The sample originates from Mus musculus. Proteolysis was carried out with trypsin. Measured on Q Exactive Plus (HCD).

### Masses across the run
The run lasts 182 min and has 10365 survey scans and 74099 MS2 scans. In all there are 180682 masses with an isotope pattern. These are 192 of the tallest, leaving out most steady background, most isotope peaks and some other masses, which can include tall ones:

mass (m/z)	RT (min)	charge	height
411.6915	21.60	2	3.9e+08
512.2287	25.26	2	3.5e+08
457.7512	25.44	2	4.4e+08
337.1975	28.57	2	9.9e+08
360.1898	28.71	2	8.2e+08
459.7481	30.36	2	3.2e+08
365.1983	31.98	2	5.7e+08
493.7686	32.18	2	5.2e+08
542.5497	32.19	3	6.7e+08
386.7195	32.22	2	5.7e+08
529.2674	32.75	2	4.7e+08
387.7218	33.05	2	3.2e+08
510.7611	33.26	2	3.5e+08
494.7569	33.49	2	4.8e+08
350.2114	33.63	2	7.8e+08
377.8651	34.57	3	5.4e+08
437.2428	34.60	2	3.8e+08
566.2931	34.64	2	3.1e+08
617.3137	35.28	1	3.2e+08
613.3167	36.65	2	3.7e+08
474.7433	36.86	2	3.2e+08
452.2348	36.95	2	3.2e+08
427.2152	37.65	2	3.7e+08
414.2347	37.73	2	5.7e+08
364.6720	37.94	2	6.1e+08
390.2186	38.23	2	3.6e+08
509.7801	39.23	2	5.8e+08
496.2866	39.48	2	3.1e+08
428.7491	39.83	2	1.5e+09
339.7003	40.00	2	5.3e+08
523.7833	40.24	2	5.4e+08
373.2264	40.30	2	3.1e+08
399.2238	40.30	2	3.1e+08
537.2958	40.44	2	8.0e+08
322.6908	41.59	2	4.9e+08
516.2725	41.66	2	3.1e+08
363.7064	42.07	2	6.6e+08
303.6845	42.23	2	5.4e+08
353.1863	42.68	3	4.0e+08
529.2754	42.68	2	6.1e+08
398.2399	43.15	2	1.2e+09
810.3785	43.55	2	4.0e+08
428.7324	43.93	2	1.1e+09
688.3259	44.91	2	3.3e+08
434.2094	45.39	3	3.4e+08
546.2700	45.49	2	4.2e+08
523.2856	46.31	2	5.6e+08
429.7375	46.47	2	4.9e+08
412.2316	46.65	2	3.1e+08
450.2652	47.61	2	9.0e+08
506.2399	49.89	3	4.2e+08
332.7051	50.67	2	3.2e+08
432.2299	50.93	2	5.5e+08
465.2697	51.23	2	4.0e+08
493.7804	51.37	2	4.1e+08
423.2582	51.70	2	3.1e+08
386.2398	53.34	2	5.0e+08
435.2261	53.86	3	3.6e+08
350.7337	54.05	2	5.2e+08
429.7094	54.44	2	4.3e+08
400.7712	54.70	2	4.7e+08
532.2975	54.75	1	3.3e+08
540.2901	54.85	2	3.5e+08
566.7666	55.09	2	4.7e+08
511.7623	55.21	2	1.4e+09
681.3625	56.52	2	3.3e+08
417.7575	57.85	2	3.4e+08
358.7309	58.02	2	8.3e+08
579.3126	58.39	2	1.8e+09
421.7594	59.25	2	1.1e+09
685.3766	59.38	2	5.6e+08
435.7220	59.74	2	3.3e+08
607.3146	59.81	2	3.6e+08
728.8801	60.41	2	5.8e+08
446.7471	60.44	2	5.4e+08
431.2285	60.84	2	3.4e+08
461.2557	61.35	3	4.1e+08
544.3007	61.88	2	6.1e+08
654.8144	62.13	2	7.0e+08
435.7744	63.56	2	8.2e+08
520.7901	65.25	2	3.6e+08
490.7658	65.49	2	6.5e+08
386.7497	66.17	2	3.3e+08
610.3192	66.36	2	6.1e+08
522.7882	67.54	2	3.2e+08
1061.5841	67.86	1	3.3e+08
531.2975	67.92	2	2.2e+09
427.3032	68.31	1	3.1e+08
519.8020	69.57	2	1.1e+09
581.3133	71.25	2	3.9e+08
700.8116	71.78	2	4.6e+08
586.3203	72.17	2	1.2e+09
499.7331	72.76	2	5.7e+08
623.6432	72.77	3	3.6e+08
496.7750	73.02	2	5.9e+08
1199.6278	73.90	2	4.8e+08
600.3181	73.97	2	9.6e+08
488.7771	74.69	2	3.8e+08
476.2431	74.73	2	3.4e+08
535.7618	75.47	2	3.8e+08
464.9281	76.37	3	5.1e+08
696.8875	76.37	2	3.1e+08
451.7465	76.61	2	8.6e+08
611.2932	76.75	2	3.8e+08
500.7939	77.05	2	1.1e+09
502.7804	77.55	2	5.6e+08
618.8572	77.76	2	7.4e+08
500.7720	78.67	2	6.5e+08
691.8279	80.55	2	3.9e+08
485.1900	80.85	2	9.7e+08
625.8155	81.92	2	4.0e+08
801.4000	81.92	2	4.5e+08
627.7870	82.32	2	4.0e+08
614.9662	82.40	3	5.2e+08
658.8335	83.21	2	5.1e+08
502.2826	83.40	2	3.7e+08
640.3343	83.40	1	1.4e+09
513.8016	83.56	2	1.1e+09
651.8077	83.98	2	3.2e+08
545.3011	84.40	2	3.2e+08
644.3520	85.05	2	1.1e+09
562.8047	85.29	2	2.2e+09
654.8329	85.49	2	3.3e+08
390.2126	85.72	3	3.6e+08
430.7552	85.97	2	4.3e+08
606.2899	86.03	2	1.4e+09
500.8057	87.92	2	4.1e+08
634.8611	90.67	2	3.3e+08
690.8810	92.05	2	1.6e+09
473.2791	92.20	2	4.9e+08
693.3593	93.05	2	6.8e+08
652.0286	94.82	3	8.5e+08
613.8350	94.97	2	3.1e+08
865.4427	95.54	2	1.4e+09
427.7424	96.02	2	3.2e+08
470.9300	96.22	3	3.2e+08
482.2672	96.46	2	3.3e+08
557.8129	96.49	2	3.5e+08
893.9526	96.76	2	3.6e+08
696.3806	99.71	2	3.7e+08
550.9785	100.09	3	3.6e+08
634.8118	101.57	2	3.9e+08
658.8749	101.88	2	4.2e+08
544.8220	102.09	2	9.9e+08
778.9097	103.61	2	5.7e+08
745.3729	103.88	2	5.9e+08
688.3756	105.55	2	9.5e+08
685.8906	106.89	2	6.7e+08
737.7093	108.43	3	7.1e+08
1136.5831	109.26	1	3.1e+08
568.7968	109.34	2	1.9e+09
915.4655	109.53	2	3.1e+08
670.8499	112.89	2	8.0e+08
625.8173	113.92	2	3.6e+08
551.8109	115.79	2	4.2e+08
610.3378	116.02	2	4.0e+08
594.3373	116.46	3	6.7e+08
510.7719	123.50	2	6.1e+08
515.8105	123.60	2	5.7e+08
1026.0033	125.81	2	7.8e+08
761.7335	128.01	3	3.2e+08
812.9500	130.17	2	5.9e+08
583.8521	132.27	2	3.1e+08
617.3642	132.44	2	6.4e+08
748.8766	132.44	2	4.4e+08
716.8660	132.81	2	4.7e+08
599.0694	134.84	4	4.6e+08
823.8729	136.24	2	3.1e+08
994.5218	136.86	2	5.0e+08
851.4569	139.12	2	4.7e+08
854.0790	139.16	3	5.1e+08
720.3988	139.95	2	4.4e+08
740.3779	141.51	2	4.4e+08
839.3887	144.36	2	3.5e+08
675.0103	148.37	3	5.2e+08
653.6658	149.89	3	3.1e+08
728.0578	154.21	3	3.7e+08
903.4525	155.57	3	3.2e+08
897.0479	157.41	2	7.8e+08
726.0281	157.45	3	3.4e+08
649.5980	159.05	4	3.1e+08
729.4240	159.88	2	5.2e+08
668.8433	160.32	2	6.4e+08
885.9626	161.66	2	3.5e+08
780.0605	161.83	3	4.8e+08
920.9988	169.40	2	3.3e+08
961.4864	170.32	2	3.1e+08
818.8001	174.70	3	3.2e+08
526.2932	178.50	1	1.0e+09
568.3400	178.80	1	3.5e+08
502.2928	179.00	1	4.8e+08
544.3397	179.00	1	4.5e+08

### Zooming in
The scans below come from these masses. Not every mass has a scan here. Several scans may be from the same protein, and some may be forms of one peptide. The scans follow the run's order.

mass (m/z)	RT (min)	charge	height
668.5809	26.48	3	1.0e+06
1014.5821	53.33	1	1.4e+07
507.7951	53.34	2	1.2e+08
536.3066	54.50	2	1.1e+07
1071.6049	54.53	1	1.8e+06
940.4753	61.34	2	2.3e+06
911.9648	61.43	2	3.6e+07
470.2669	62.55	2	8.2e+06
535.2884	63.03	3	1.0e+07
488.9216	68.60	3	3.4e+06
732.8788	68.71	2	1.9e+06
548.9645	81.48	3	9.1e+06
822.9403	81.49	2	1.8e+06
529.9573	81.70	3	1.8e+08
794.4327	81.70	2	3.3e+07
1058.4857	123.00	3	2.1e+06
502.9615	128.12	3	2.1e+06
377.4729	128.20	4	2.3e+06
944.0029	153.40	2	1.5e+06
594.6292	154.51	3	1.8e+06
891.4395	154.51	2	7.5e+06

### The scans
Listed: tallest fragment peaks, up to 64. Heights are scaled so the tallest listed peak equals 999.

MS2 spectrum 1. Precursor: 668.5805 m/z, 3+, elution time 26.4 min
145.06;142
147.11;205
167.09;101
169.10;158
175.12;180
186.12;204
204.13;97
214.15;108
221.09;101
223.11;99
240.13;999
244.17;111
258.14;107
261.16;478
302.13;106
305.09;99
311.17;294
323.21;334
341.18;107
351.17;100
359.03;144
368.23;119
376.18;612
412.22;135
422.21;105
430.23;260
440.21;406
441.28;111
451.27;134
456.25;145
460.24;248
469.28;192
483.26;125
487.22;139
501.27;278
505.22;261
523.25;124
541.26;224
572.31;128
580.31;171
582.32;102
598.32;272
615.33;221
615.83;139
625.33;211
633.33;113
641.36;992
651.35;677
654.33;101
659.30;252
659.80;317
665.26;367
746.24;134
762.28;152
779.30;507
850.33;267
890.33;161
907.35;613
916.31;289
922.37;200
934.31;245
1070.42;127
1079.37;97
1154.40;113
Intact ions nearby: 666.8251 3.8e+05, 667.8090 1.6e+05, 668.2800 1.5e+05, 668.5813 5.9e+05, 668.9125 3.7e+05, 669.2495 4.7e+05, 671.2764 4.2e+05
Match: SGC[Carbamidomethyl]SGHC[Carbamidomethyl]TSYGANC[Carbamidomethyl]EN[Deamidated]GGK 99%
From: Contactin-associated protein-like 2 (Cntnap2, Q9CPW0)
Peaks accounted for: {"147.11": "y1", "204.13": "y2", "261.16": "y3", "376.18": "y4", "505.22": "y5", "665.26": "y6", "779.30": "y7", "850.33": "y8", "907.35": "y9", "1070.42": "y10", "145.06": "b2", "305.09": "b3", "746.24": "b7", "934.31": "b9", "1154.40": "b11", "186.12": "y2-18", "487.22": "y5-18", "762.28": "y7-17", "890.33": "y9-17", "916.31": "b9-18", "1079.37": "b10-18"}

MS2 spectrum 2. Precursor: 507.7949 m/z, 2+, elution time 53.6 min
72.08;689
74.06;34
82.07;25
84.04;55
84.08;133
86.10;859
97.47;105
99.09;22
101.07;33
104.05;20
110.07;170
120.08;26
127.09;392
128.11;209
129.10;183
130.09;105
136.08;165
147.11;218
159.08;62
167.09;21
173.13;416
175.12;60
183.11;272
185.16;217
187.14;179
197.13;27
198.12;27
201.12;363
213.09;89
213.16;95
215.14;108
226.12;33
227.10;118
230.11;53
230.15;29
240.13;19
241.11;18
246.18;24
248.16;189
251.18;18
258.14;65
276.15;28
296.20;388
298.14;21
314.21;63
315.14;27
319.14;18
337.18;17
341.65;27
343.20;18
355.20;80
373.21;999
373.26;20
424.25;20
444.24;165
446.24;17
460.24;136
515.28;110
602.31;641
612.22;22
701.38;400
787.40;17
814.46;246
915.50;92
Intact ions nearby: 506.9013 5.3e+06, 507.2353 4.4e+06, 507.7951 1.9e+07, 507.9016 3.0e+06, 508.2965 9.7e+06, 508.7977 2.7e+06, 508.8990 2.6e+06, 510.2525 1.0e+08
Match: VTLVSAAPEK 99%
From: Acyl-coenzyme A thioesterase 13 (Acot13, Q9CQR4)
Peaks accounted for: {"147.11": "y1", "276.15": "y2", "373.21": "y3", "444.24": "y4", "515.28": "y5", "258.14": "y5^2+", "602.31": "y6", "701.38": "y7", "814.46": "y8", "201.12": "b2", "314.21": "b3", "129.10": "y1-18", "130.09": "y1-17", "355.20": "y3-18", "183.11": "b2-18", "296.20": "b3-18", "173.13": "a2", "159.08": "SA internal", "185.16": "LV-28 internal", "187.14": "TL-28 internal", "197.13": "TL-18 internal", "213.16": "LV internal", "215.14": "TL internal", "227.10": "PE internal", "230.11": "SAA internal", "240.13": "AAP internal", "298.14": "APE internal", "72.08": "imm V", "74.06": "imm T", "84.04": "imm E-18", "84.08": "imm K-17", "86.10": "imm L/I"}

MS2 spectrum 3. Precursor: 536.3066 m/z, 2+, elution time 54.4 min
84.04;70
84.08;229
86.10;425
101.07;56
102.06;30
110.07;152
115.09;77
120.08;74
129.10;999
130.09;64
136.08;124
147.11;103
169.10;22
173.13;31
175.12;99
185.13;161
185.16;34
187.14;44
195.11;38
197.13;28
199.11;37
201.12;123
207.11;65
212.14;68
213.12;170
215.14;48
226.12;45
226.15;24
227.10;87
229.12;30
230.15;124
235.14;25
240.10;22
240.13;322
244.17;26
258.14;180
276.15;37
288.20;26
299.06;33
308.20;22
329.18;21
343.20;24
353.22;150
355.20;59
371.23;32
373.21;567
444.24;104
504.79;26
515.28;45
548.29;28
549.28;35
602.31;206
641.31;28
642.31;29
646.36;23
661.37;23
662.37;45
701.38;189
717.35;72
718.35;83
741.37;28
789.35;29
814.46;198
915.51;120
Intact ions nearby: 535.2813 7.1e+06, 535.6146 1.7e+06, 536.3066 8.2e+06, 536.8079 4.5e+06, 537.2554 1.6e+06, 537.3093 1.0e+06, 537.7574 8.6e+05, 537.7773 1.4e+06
Compared with scan 2, this peptide measures about 57.02 Da heavier. Recurring here: scan 2's y1, y2, y3, y4, y5, y6, y7 and y8. Moved by the same mass: scan 2's b2 to 258.14, b3 to 371.23.
Match: [Carbamidomethyl]-VTLVSAAPEK 85%; else none of these 15%
From: Acyl-coenzyme A thioesterase 13 (Acot13, Q9CQR4)
Peaks accounted for: {"147.11": "y1", "276.15": "y2", "373.21": "y3", "444.24": "y4", "515.28": "y5", "602.31": "y6", "701.38": "y7", "814.46": "y8", "915.51": "y9", "258.14": "b2", "371.23": "b3", "130.09": "y1-17", "355.20": "y3-18", "240.13": "b2-18", "353.22": "b3-18", "129.10": "a1", "230.15": "a2", "169.10": "AP internal", "187.14": "TL-28 internal", "197.13": "TL-18 internal", "199.11": "PE-28 internal", "215.14": "TL internal", "227.10": "PE internal", "329.18": "VSAA internal", "84.04": "imm E-18", "84.08": "imm K-17", "86.10": "imm L/I", "102.06": "imm E"}

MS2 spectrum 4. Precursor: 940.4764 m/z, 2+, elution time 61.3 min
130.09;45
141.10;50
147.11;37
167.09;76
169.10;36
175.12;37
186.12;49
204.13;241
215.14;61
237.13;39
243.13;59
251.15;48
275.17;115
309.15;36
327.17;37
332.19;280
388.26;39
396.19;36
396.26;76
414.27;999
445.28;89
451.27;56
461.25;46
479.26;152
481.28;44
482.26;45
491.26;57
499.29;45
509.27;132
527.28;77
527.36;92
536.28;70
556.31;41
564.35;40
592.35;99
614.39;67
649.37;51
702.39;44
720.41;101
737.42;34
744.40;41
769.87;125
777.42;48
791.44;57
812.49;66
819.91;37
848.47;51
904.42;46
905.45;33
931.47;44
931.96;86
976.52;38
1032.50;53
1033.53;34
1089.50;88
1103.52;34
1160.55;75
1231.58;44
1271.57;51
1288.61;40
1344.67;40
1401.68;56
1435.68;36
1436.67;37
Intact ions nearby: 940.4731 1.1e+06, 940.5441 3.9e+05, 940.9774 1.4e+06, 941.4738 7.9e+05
Match: unassigned

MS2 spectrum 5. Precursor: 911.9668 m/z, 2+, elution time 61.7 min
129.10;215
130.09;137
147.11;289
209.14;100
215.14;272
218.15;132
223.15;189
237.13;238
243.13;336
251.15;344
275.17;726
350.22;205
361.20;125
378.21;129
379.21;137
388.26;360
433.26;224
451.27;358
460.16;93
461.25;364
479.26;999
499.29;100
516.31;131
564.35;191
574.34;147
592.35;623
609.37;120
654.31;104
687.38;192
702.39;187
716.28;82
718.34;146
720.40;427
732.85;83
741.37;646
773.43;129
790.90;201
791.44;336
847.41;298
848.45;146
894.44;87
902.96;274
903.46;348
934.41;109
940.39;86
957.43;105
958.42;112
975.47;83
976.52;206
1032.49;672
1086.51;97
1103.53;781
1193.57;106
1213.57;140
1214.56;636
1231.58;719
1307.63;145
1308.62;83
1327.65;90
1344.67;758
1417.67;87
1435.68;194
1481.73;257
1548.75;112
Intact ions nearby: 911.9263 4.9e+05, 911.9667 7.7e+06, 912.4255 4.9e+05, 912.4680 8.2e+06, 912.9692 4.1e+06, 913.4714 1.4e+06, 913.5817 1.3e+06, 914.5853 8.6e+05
Match: EIVHIQAGQC[Carbamidomethyl]GNQIGAK 50%; else EIVHLQAGQC[Carbamidomethyl]GNQIGAK 50%
From: Tubulin beta-4B chain (Tubb4b, P68372) (or a close relative)
Peaks accounted for (best match): {"147.11": "y1", "218.15": "y2", "275.17": "y3", "388.26": "y4", "516.31": "y5", "687.38": "y7", "847.41": "y8", "975.47": "y9", "1032.49": "y10", "1103.53": "y11", "1231.58": "y12", "1344.67": "y13", "1481.73": "y14", "741.37": "y14^2+", "790.90": "y15^2+", "243.13": "b2", "479.26": "b4", "592.35": "b5", "720.40": "b6", "791.44": "b7", "976.52": "b9", "1193.57": "b11", "654.31": "b12^2+", "1435.68": "b13", "718.34": "b13^2+", "1548.75": "b14", "129.10": "y1-18", "130.09": "y1-17", "499.29": "y5-17", "1086.51": "y11-17", "1214.56": "y12-17", "1327.65": "y13-17", "732.85": "y14-17^2+", "461.25": "b4-18", "574.34": "b5-18", "702.39": "b6-18", "773.43": "b7-18", "1417.67": "b13-18", "215.14": "a2", "451.27": "a4", "564.35": "a5", "902.96": "prec-18^2+", "903.46": "prec-17^2+", "209.14": "VH-28 internal", "223.15": "HI-28 internal", "237.13": "VH internal", "251.15": "HI internal", "350.22": "IVH internal", "379.21": "HIQ internal", "460.16": "QC[Carbamidomethyl]GN internal"}

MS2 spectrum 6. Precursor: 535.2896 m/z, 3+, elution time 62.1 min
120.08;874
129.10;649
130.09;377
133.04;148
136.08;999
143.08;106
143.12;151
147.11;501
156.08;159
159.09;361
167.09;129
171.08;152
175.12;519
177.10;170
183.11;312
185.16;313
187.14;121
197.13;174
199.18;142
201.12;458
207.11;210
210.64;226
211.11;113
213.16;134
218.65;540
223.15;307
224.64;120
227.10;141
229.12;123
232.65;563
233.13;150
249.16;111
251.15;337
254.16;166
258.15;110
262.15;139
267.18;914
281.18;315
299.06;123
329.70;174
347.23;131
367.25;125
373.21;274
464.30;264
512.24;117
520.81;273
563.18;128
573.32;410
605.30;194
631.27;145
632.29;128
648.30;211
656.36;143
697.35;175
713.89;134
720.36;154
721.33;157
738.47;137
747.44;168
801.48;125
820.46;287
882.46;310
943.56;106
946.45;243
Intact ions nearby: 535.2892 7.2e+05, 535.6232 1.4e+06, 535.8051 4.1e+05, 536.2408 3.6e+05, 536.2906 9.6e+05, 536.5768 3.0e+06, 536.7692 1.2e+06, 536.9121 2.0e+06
Match: LPRPPPPEM[Oxidation]PESLK 99%
From: Solute carrier family 25 member 3 (Slc25a3, Q8VEM8)
Peaks accounted for: {"147.11": "y1", "347.23": "y3", "573.32": "y5", "720.36": "y6", "946.45": "y8", "697.35": "y12^2+", "367.25": "b3", "464.30": "b4", "232.65": "b4^2+", "281.18": "b5^2+", "329.70": "b6^2+", "129.10": "y1-18", "130.09": "y1-17", "656.36": "y6-64", "882.46": "y8-64", "175.12": "b3-18^2+"}

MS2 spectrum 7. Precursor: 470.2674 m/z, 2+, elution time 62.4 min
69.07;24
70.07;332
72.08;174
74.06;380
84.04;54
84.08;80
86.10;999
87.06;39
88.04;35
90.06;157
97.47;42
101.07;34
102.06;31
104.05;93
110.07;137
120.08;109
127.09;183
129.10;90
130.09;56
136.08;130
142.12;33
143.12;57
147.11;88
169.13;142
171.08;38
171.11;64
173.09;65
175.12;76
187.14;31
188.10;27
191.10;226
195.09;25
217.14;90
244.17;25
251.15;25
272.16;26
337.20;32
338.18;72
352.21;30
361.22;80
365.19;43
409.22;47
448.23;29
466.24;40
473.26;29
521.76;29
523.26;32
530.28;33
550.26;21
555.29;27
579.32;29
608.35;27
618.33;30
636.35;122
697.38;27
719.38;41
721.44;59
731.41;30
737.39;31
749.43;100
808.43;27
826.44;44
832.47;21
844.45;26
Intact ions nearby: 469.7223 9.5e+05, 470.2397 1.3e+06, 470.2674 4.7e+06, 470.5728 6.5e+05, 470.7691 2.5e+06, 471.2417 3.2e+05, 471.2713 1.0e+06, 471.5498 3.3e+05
Match: LGTLHGGLTA 99%
From: Acyl-coenzyme A thioesterase 13 (Acot13, Q9CQR4)
Peaks accounted for: {"90.06": "y1", "191.10": "y2", "555.29": "y6", "826.44": "y9", "171.11": "b2", "272.16": "b3", "579.32": "b6", "636.35": "b7", "749.43": "b8", "173.09": "y2-18", "808.43": "y9-18", "618.33": "b7-18", "731.41": "b8-18", "832.47": "b9-18", "143.12": "a2", "244.17": "a3", "608.35": "a7", "721.44": "a8", "195.09": "HG internal", "251.15": "LH internal", "74.06": "imm T", "86.10": "imm L/I", "110.07": "imm H"}

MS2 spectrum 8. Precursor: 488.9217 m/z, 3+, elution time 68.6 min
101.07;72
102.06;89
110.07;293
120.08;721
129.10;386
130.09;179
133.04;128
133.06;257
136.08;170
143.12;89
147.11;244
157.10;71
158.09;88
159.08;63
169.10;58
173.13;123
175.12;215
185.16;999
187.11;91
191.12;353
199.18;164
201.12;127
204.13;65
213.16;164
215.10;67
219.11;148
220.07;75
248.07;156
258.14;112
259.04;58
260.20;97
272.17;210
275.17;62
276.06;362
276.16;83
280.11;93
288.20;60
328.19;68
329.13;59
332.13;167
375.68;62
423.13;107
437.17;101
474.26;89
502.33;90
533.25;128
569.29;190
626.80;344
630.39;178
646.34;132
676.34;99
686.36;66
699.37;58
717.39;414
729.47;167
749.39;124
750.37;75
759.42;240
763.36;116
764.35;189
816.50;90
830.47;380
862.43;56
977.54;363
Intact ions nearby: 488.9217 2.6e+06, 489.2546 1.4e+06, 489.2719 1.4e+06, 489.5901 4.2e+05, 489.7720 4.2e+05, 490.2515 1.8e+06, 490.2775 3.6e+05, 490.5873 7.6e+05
Match: LVDC[Carbamidomethyl]FISRPTEK 99%
From: Gap junction beta-6 protein (Gjb6, P70689)
Peaks accounted for: {"147.11": "y1", "276.16": "y2", "474.26": "y4", "717.39": "y6", "830.47": "y7", "977.54": "y8", "569.29": "y9^2+", "626.80": "y10^2+", "676.34": "y11^2+", "213.16": "b2", "328.19": "b3", "129.10": "y1-18", "130.09": "y1-17", "258.14": "y2-18", "699.37": "y6-18", "185.16": "a2", "173.13": "IS-28 internal", "187.11": "VD-28 internal", "201.12": "IS internal", "215.10": "VD internal", "248.07": "DC[Carbamidomethyl]-28 internal", "276.06": "DC[Carbamidomethyl] internal", "423.13": "DC[Carbamidomethyl]F internal", "102.06": "imm E", "120.08": "imm F", "133.04": "imm C(cam)"}

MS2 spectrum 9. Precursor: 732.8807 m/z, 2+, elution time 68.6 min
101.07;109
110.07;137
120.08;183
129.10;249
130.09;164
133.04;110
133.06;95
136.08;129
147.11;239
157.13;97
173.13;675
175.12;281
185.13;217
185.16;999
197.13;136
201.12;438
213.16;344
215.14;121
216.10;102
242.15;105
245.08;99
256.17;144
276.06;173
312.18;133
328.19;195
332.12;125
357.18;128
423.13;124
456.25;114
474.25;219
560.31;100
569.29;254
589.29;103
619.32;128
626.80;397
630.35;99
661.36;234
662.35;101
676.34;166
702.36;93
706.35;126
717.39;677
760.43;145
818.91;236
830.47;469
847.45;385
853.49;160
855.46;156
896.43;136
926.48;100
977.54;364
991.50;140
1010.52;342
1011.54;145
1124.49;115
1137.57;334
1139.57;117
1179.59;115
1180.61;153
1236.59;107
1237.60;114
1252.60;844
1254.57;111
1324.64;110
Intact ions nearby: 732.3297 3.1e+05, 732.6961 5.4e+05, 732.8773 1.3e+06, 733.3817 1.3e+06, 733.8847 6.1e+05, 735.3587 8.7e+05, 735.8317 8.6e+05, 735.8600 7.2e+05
The same neutral mass as scan 8, in a different charge state and at about the same time. Shared peaks include scan 8's y1, y4, y6, y7, y8, y9^2+, y10^2+ and y11^2+.
Match: LVDC[Carbamidomethyl]FISRPTEK 99%
From: Gap junction beta-6 protein (Gjb6, P70689)
Peaks accounted for: {"147.11": "y1", "474.25": "y4", "630.35": "y5", "717.39": "y6", "830.47": "y7", "977.54": "y8", "1137.57": "y9", "569.29": "y9^2+", "1252.60": "y10", "626.80": "y10^2+", "676.34": "y11^2+", "213.16": "b2", "328.19": "b3", "991.50": "b8", "129.10": "y1-18", "130.09": "y1-17", "456.25": "y4-18", "185.16": "a2", "173.13": "IS-28 internal", "201.12": "IS internal", "276.06": "DC[Carbamidomethyl] internal", "423.13": "DC[Carbamidomethyl]F internal", "120.08": "imm F", "133.04": "imm C(cam)"}

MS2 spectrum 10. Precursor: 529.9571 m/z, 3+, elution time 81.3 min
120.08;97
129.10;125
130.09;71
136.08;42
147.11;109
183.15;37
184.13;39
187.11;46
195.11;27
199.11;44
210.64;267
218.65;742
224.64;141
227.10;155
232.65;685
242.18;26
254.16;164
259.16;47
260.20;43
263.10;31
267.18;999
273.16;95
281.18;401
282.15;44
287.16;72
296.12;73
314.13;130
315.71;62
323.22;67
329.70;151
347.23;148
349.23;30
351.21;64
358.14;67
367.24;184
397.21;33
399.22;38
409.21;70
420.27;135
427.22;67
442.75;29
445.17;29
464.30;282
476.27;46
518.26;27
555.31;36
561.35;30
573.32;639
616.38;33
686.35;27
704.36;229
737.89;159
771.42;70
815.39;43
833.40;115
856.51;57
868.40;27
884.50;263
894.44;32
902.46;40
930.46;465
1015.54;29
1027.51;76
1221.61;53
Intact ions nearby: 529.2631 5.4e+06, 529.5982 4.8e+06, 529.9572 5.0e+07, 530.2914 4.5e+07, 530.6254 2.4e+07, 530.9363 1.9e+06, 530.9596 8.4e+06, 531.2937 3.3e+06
Against scan 6, this peptide measures about 16.00 Da lighter. Recurring here: scan 6's b3, b4, b4^2+, b5^2+, b6^2+, y1, y3 and y5. Shifted by that mass: that scan's y6 to 704.36, y8 to 930.46.
Match: LPRPPPPEMPESLK 99%
From: Solute carrier family 25 member 3 (Slc25a3, Q8VEM8)
Peaks accounted for: {"147.11": "y1", "260.20": "y2", "347.23": "y3", "476.27": "y4", "573.32": "y5", "287.16": "y5^2+", "704.36": "y6", "833.40": "y7", "930.46": "y8", "1027.51": "y9", "1221.61": "y11", "737.89": "y13^2+", "367.24": "b3", "184.13": "b3^2+", "464.30": "b4", "232.65": "b4^2+", "561.35": "b5", "281.18": "b5^2+", "329.70": "b6^2+", "884.50": "b8", "442.75": "b8^2+", "1015.54": "b9", "129.10": "y1-18", "130.09": "y1-17", "242.18": "y2-18", "555.31": "y5-18", "686.35": "y6-18", "815.39": "y7-18", "349.23": "b3-18", "183.15": "a2", "856.51": "a8", "195.11": "PP internal", "199.11": "PE-28 internal", "227.10": "PE internal", "254.16": "PR internal", "296.12": "PES-18 internal", "314.13": "PES internal", "351.21": "PRP internal", "358.14": "PEM internal", "427.22": "PESL internal", "445.17": "MPES internal", "518.26": "PPPPE internal"}

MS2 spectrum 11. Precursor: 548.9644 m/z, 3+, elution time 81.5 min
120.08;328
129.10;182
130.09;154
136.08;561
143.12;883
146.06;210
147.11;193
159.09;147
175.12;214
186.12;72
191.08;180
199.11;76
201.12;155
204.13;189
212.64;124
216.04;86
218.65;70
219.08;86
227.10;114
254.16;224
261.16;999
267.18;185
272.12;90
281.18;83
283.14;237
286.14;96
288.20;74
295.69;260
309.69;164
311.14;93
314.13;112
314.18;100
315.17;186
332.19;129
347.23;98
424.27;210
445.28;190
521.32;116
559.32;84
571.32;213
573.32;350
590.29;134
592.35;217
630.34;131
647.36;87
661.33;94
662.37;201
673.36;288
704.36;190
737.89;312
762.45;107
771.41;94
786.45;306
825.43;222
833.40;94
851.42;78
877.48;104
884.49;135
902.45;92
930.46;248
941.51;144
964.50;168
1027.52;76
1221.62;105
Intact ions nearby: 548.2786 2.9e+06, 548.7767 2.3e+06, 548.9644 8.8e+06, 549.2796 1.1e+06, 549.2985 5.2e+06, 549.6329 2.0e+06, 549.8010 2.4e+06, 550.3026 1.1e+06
Against scan 10, this peptide measures about 57.02 Da heavier. Recurring here: scan 10's y3, y5, y6, y7, y8, y9, y11 and y13^2+. Moved by the same mass, divided by the ion's charge: scan 10's b3 to 424.27, b3^2+ to 212.64, b4 to 521.32, b4^2+ to 261.16, b5^2+ to 309.69.
Match: [Carbamidomethyl]-LPRPPPPEMPESLK 90%
From: Solute carrier family 25 member 3 (Slc25a3, Q8VEM8)
Peaks accounted for: {"147.11": "y1", "347.23": "y3", "573.32": "y5", "704.36": "y6", "833.40": "y7", "930.46": "y8", "1027.52": "y9", "1221.62": "y11", "737.89": "y13^2+", "424.27": "b3", "212.64": "b3^2+", "521.32": "b4", "261.16": "b4^2+", "309.69": "b5^2+", "941.51": "b8", "129.10": "y1-18", "130.09": "y1-17", "143.12": "a1", "314.13": "PES internal"}

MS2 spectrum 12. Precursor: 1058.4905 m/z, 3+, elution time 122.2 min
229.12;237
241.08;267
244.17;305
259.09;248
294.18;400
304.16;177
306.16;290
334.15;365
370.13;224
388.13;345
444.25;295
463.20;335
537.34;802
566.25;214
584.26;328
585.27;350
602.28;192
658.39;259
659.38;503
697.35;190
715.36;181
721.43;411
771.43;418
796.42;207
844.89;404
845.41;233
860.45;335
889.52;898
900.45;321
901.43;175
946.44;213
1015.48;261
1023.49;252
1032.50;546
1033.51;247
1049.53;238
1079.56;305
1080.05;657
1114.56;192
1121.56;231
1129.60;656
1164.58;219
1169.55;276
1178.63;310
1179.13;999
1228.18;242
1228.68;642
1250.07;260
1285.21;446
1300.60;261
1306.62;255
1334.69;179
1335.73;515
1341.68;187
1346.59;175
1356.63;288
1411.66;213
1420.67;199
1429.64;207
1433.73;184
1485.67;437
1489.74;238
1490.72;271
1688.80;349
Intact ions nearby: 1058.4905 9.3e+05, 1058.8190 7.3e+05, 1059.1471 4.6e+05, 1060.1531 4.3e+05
Match: FWEVISDEH[Carbamidomethyl]GIDPTGTYHGDSDLQLER 30%; else none of these 70%
From: Tubulin beta-4B chain (Tubb4b, P68372) (or a close relative), if the peptide is right
Peaks accounted for: {"304.16": "y2", "658.39": "y5", "860.45": "y7", "1032.50": "y9", "1169.55": "y10", "585.27": "y10^2+", "1490.72": "y13", "1688.80": "y15", "844.89": "y15^2+", "1250.07": "y22^2+", "1306.62": "y23^2+", "1420.67": "y25^2+", "334.15": "b2", "463.20": "b3", "1485.67": "b12", "1015.48": "y9-17", "1411.66": "y25-18^2+", "306.16": "a2"}

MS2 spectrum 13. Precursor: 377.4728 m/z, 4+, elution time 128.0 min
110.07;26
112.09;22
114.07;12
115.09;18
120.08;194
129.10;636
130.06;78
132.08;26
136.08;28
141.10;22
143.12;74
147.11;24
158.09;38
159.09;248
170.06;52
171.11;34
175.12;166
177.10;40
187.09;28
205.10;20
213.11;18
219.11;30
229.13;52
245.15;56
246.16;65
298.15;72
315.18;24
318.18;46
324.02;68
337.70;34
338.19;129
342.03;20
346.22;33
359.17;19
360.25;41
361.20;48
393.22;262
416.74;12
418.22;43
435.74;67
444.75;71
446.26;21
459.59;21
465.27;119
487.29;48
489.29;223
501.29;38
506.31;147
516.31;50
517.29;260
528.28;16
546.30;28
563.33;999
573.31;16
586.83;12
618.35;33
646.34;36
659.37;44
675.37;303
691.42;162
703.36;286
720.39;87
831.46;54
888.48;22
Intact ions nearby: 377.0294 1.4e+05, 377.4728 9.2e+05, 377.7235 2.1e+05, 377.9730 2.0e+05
Match: LGFRGVWKGLFAR 99%
From: Solute carrier family 25 member 3 (Slc25a3, Q8VEM8)
Peaks accounted for: {"175.12": "y1", "246.16": "y2", "393.22": "y3", "506.31": "y4", "563.33": "y5", "691.42": "y6", "346.22": "y6^2+", "446.26": "y11^3+", "465.27": "y12^3+", "171.11": "b2", "318.18": "b3", "501.29": "b9^2+", "158.09": "y1-17", "229.13": "y2-17", "546.30": "y5-17", "337.70": "y6-17^2+", "586.83": "y10-17^2+", "143.12": "a2", "177.10": "GF-28 internal", "205.10": "GF internal", "219.11": "FA internal", "315.18": "WK internal", "361.20": "GFR internal", "418.22": "GFRG internal", "112.09": "imm R-17", "120.08": "imm F", "159.09": "imm W"}

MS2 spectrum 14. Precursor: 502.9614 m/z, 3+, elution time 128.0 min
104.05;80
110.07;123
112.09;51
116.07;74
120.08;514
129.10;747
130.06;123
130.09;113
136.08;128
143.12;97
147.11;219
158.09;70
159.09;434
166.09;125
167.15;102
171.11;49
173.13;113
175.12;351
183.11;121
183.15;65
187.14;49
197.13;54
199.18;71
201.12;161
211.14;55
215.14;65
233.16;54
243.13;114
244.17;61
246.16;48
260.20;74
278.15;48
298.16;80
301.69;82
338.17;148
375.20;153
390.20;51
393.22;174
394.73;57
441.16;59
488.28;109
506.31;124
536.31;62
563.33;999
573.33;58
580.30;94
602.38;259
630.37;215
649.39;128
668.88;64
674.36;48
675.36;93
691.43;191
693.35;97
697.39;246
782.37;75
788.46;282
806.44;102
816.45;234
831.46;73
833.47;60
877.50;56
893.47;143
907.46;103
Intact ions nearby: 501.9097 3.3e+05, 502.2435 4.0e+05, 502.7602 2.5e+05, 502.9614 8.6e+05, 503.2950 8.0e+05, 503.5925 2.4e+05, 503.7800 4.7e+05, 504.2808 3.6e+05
Same neutral mass as scan 13, in a different charge state and at about the same time. Recurring here: that scan's b2, y1, y2, y3, y4, y5 and y6.
Match: LGFRGVWKGLFAR 99%
From: Solute carrier family 25 member 3 (Slc25a3, Q8VEM8)
Peaks accounted for: {"175.12": "y1", "246.16": "y2", "393.22": "y3", "506.31": "y4", "563.33": "y5", "691.43": "y6", "877.50": "y7", "668.88": "y11^2+", "697.39": "y12^2+", "171.11": "b2", "630.37": "b6", "816.45": "b7", "158.09": "y1-17", "143.12": "a2", "602.38": "a6", "788.46": "a7", "112.09": "imm R-17", "120.08": "imm F", "159.09": "imm W"}

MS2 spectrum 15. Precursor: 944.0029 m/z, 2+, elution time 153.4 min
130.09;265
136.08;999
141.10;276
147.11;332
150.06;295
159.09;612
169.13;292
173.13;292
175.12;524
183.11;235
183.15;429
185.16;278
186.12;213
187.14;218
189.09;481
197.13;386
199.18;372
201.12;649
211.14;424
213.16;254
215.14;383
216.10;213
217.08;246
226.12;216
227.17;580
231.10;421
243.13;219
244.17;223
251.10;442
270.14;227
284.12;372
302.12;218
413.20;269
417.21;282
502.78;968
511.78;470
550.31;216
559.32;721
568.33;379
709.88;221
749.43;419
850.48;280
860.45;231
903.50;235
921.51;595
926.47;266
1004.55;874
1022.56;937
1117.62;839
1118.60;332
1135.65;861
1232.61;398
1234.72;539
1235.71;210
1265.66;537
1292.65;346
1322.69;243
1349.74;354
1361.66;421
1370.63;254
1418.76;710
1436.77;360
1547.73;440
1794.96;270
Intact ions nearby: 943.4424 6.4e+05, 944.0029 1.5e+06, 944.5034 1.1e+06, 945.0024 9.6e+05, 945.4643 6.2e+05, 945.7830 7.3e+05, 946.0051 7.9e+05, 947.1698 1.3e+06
Match: LGTLHGGLTATLVDSISTM 98%
From: Acyl-coenzyme A thioesterase 13 (Acot13, Q9CQR4)
Peaks accounted for: {"150.06": "y1", "251.10": "y2", "749.43": "b8", "850.48": "b9", "921.51": "b10", "1022.56": "b11", "511.78": "b11^2+", "1135.65": "b12", "568.33": "b12^2+", "1234.72": "b13", "1349.74": "b14", "1436.77": "b15", "903.50": "b10-18", "1004.55": "b11-18", "502.78": "b11-18^2+", "1117.62": "b12-18", "559.32": "b12-18^2+", "1418.76": "b15-18", "709.88": "b15-18^2+", "244.17": "a3", "173.13": "SI-28 internal", "183.11": "SI-18 internal", "185.16": "LV-28 internal", "187.14": "TL-28 internal", "189.09": "ST internal", "197.13": "TL-18 internal", "201.12": "SI internal", "213.16": "LV internal", "215.14": "TL internal"}

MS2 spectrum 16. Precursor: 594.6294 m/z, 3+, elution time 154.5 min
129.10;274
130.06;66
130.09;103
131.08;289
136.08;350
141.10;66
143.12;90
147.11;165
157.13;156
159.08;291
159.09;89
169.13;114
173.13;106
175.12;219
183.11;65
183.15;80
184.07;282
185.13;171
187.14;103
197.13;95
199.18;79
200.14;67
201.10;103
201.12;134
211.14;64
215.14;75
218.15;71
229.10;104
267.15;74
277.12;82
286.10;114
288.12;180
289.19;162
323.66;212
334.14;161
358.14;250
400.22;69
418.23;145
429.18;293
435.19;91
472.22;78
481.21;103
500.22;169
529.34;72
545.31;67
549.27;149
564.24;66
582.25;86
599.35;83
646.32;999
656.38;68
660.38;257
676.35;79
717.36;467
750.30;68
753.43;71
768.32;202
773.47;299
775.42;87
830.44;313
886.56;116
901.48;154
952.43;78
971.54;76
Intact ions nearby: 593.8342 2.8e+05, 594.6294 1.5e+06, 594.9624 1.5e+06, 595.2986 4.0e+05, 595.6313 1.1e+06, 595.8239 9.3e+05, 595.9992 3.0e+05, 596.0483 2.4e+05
Match: SAEFFADIALAPMEAAK 99%
From: Solute carrier family 25 member 3 (Slc25a3, Q8VEM8)
Peaks accounted for: {"147.11": "y1", "218.15": "y2", "289.19": "y3", "418.23": "y4", "549.27": "y5", "646.32": "y6", "323.66": "y6^2+", "717.36": "y7", "830.44": "y8", "901.48": "y9", "159.08": "b2", "288.12": "b3", "435.19": "b4", "582.25": "b5", "768.32": "b7", "952.43": "b9", "129.10": "y1-18", "130.09": "y1-17", "200.14": "y2-18", "201.12": "y2-17", "400.22": "y4-18", "201.10": "y4-17^2+", "564.24": "b5-18", "750.30": "b7-18", "131.08": "a2", "157.13": "IA-28 internal", "185.13": "IA internal", "229.10": "PM internal", "277.12": "EF internal", "334.14": "FAD internal", "358.14": "PME internal", "429.18": "APME internal", "481.21": "FFAD internal", "500.22": "PMEAA internal"}

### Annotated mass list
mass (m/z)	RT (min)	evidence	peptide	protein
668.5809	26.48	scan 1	SGC[Carbamidomethyl]SGHC[Carbamidomethyl]TSYGANC[Carbamidomethyl]EN[Deamidated]GGK	Cntnap2
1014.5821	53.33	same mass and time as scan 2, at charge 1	VTLVSAAPEK	Acot13
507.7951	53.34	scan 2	VTLVSAAPEK	Acot13
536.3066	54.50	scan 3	[Carbamidomethyl]-VTLVSAAPEK	Acot13
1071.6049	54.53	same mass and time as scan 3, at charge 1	[Carbamidomethyl]-VTLVSAAPEK	Acot13
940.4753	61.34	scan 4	no label	-
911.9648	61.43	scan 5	EIVHIQAGQC[Carbamidomethyl]GNQIGAK (I or L uncertain)	Tubb4b (or a close relative)
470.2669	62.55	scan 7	LGTLHGGLTA	Acot13
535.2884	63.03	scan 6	LPRPPPPEM[Oxidation]PESLK	Slc25a3
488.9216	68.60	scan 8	LVDC[Carbamidomethyl]FISRPTEK	Gjb6
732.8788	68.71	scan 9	LVDC[Carbamidomethyl]FISRPTEK	Gjb6
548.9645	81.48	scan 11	[Carbamidomethyl]-LPRPPPPEMPESLK	Slc25a3
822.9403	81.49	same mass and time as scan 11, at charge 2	[Carbamidomethyl]-LPRPPPPEMPESLK	Slc25a3
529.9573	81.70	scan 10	LPRPPPPEMPESLK	Slc25a3
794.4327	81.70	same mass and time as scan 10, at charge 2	LPRPPPPEMPESLK	Slc25a3
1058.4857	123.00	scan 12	FWEVISDEH[Carbamidomethyl]GIDPTGTYHGDSDLQLER (only a guess)	Tubb4b (or a close relative), if the peptide is right
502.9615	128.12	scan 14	LGFRGVWKGLFAR	Slc25a3
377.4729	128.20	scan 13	LGFRGVWKGLFAR	Slc25a3
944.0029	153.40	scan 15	LGTLHGGLTATLVDSISTM	Acot13
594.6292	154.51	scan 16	SAEFFADIALAPMEAAK	Slc25a3
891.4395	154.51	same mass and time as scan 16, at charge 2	SAEFFADIALAPMEAAK	Slc25a3

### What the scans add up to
- Scans 2, 3, 7 and 15: 3 peptides of Acyl-coenzyme A thioesterase 13 (Acot13, Q9CQR4). These scans cover residues 28-37 and 52-70 of its 140 residues.
- Scans 6, 10, 11, 13, 14 and 16: 3 peptides of Solute carrier family 25 member 3 (Slc25a3, Q8VEM8). These scans cover residues 166-182, 301-313 and 337-350 of its 357 residues.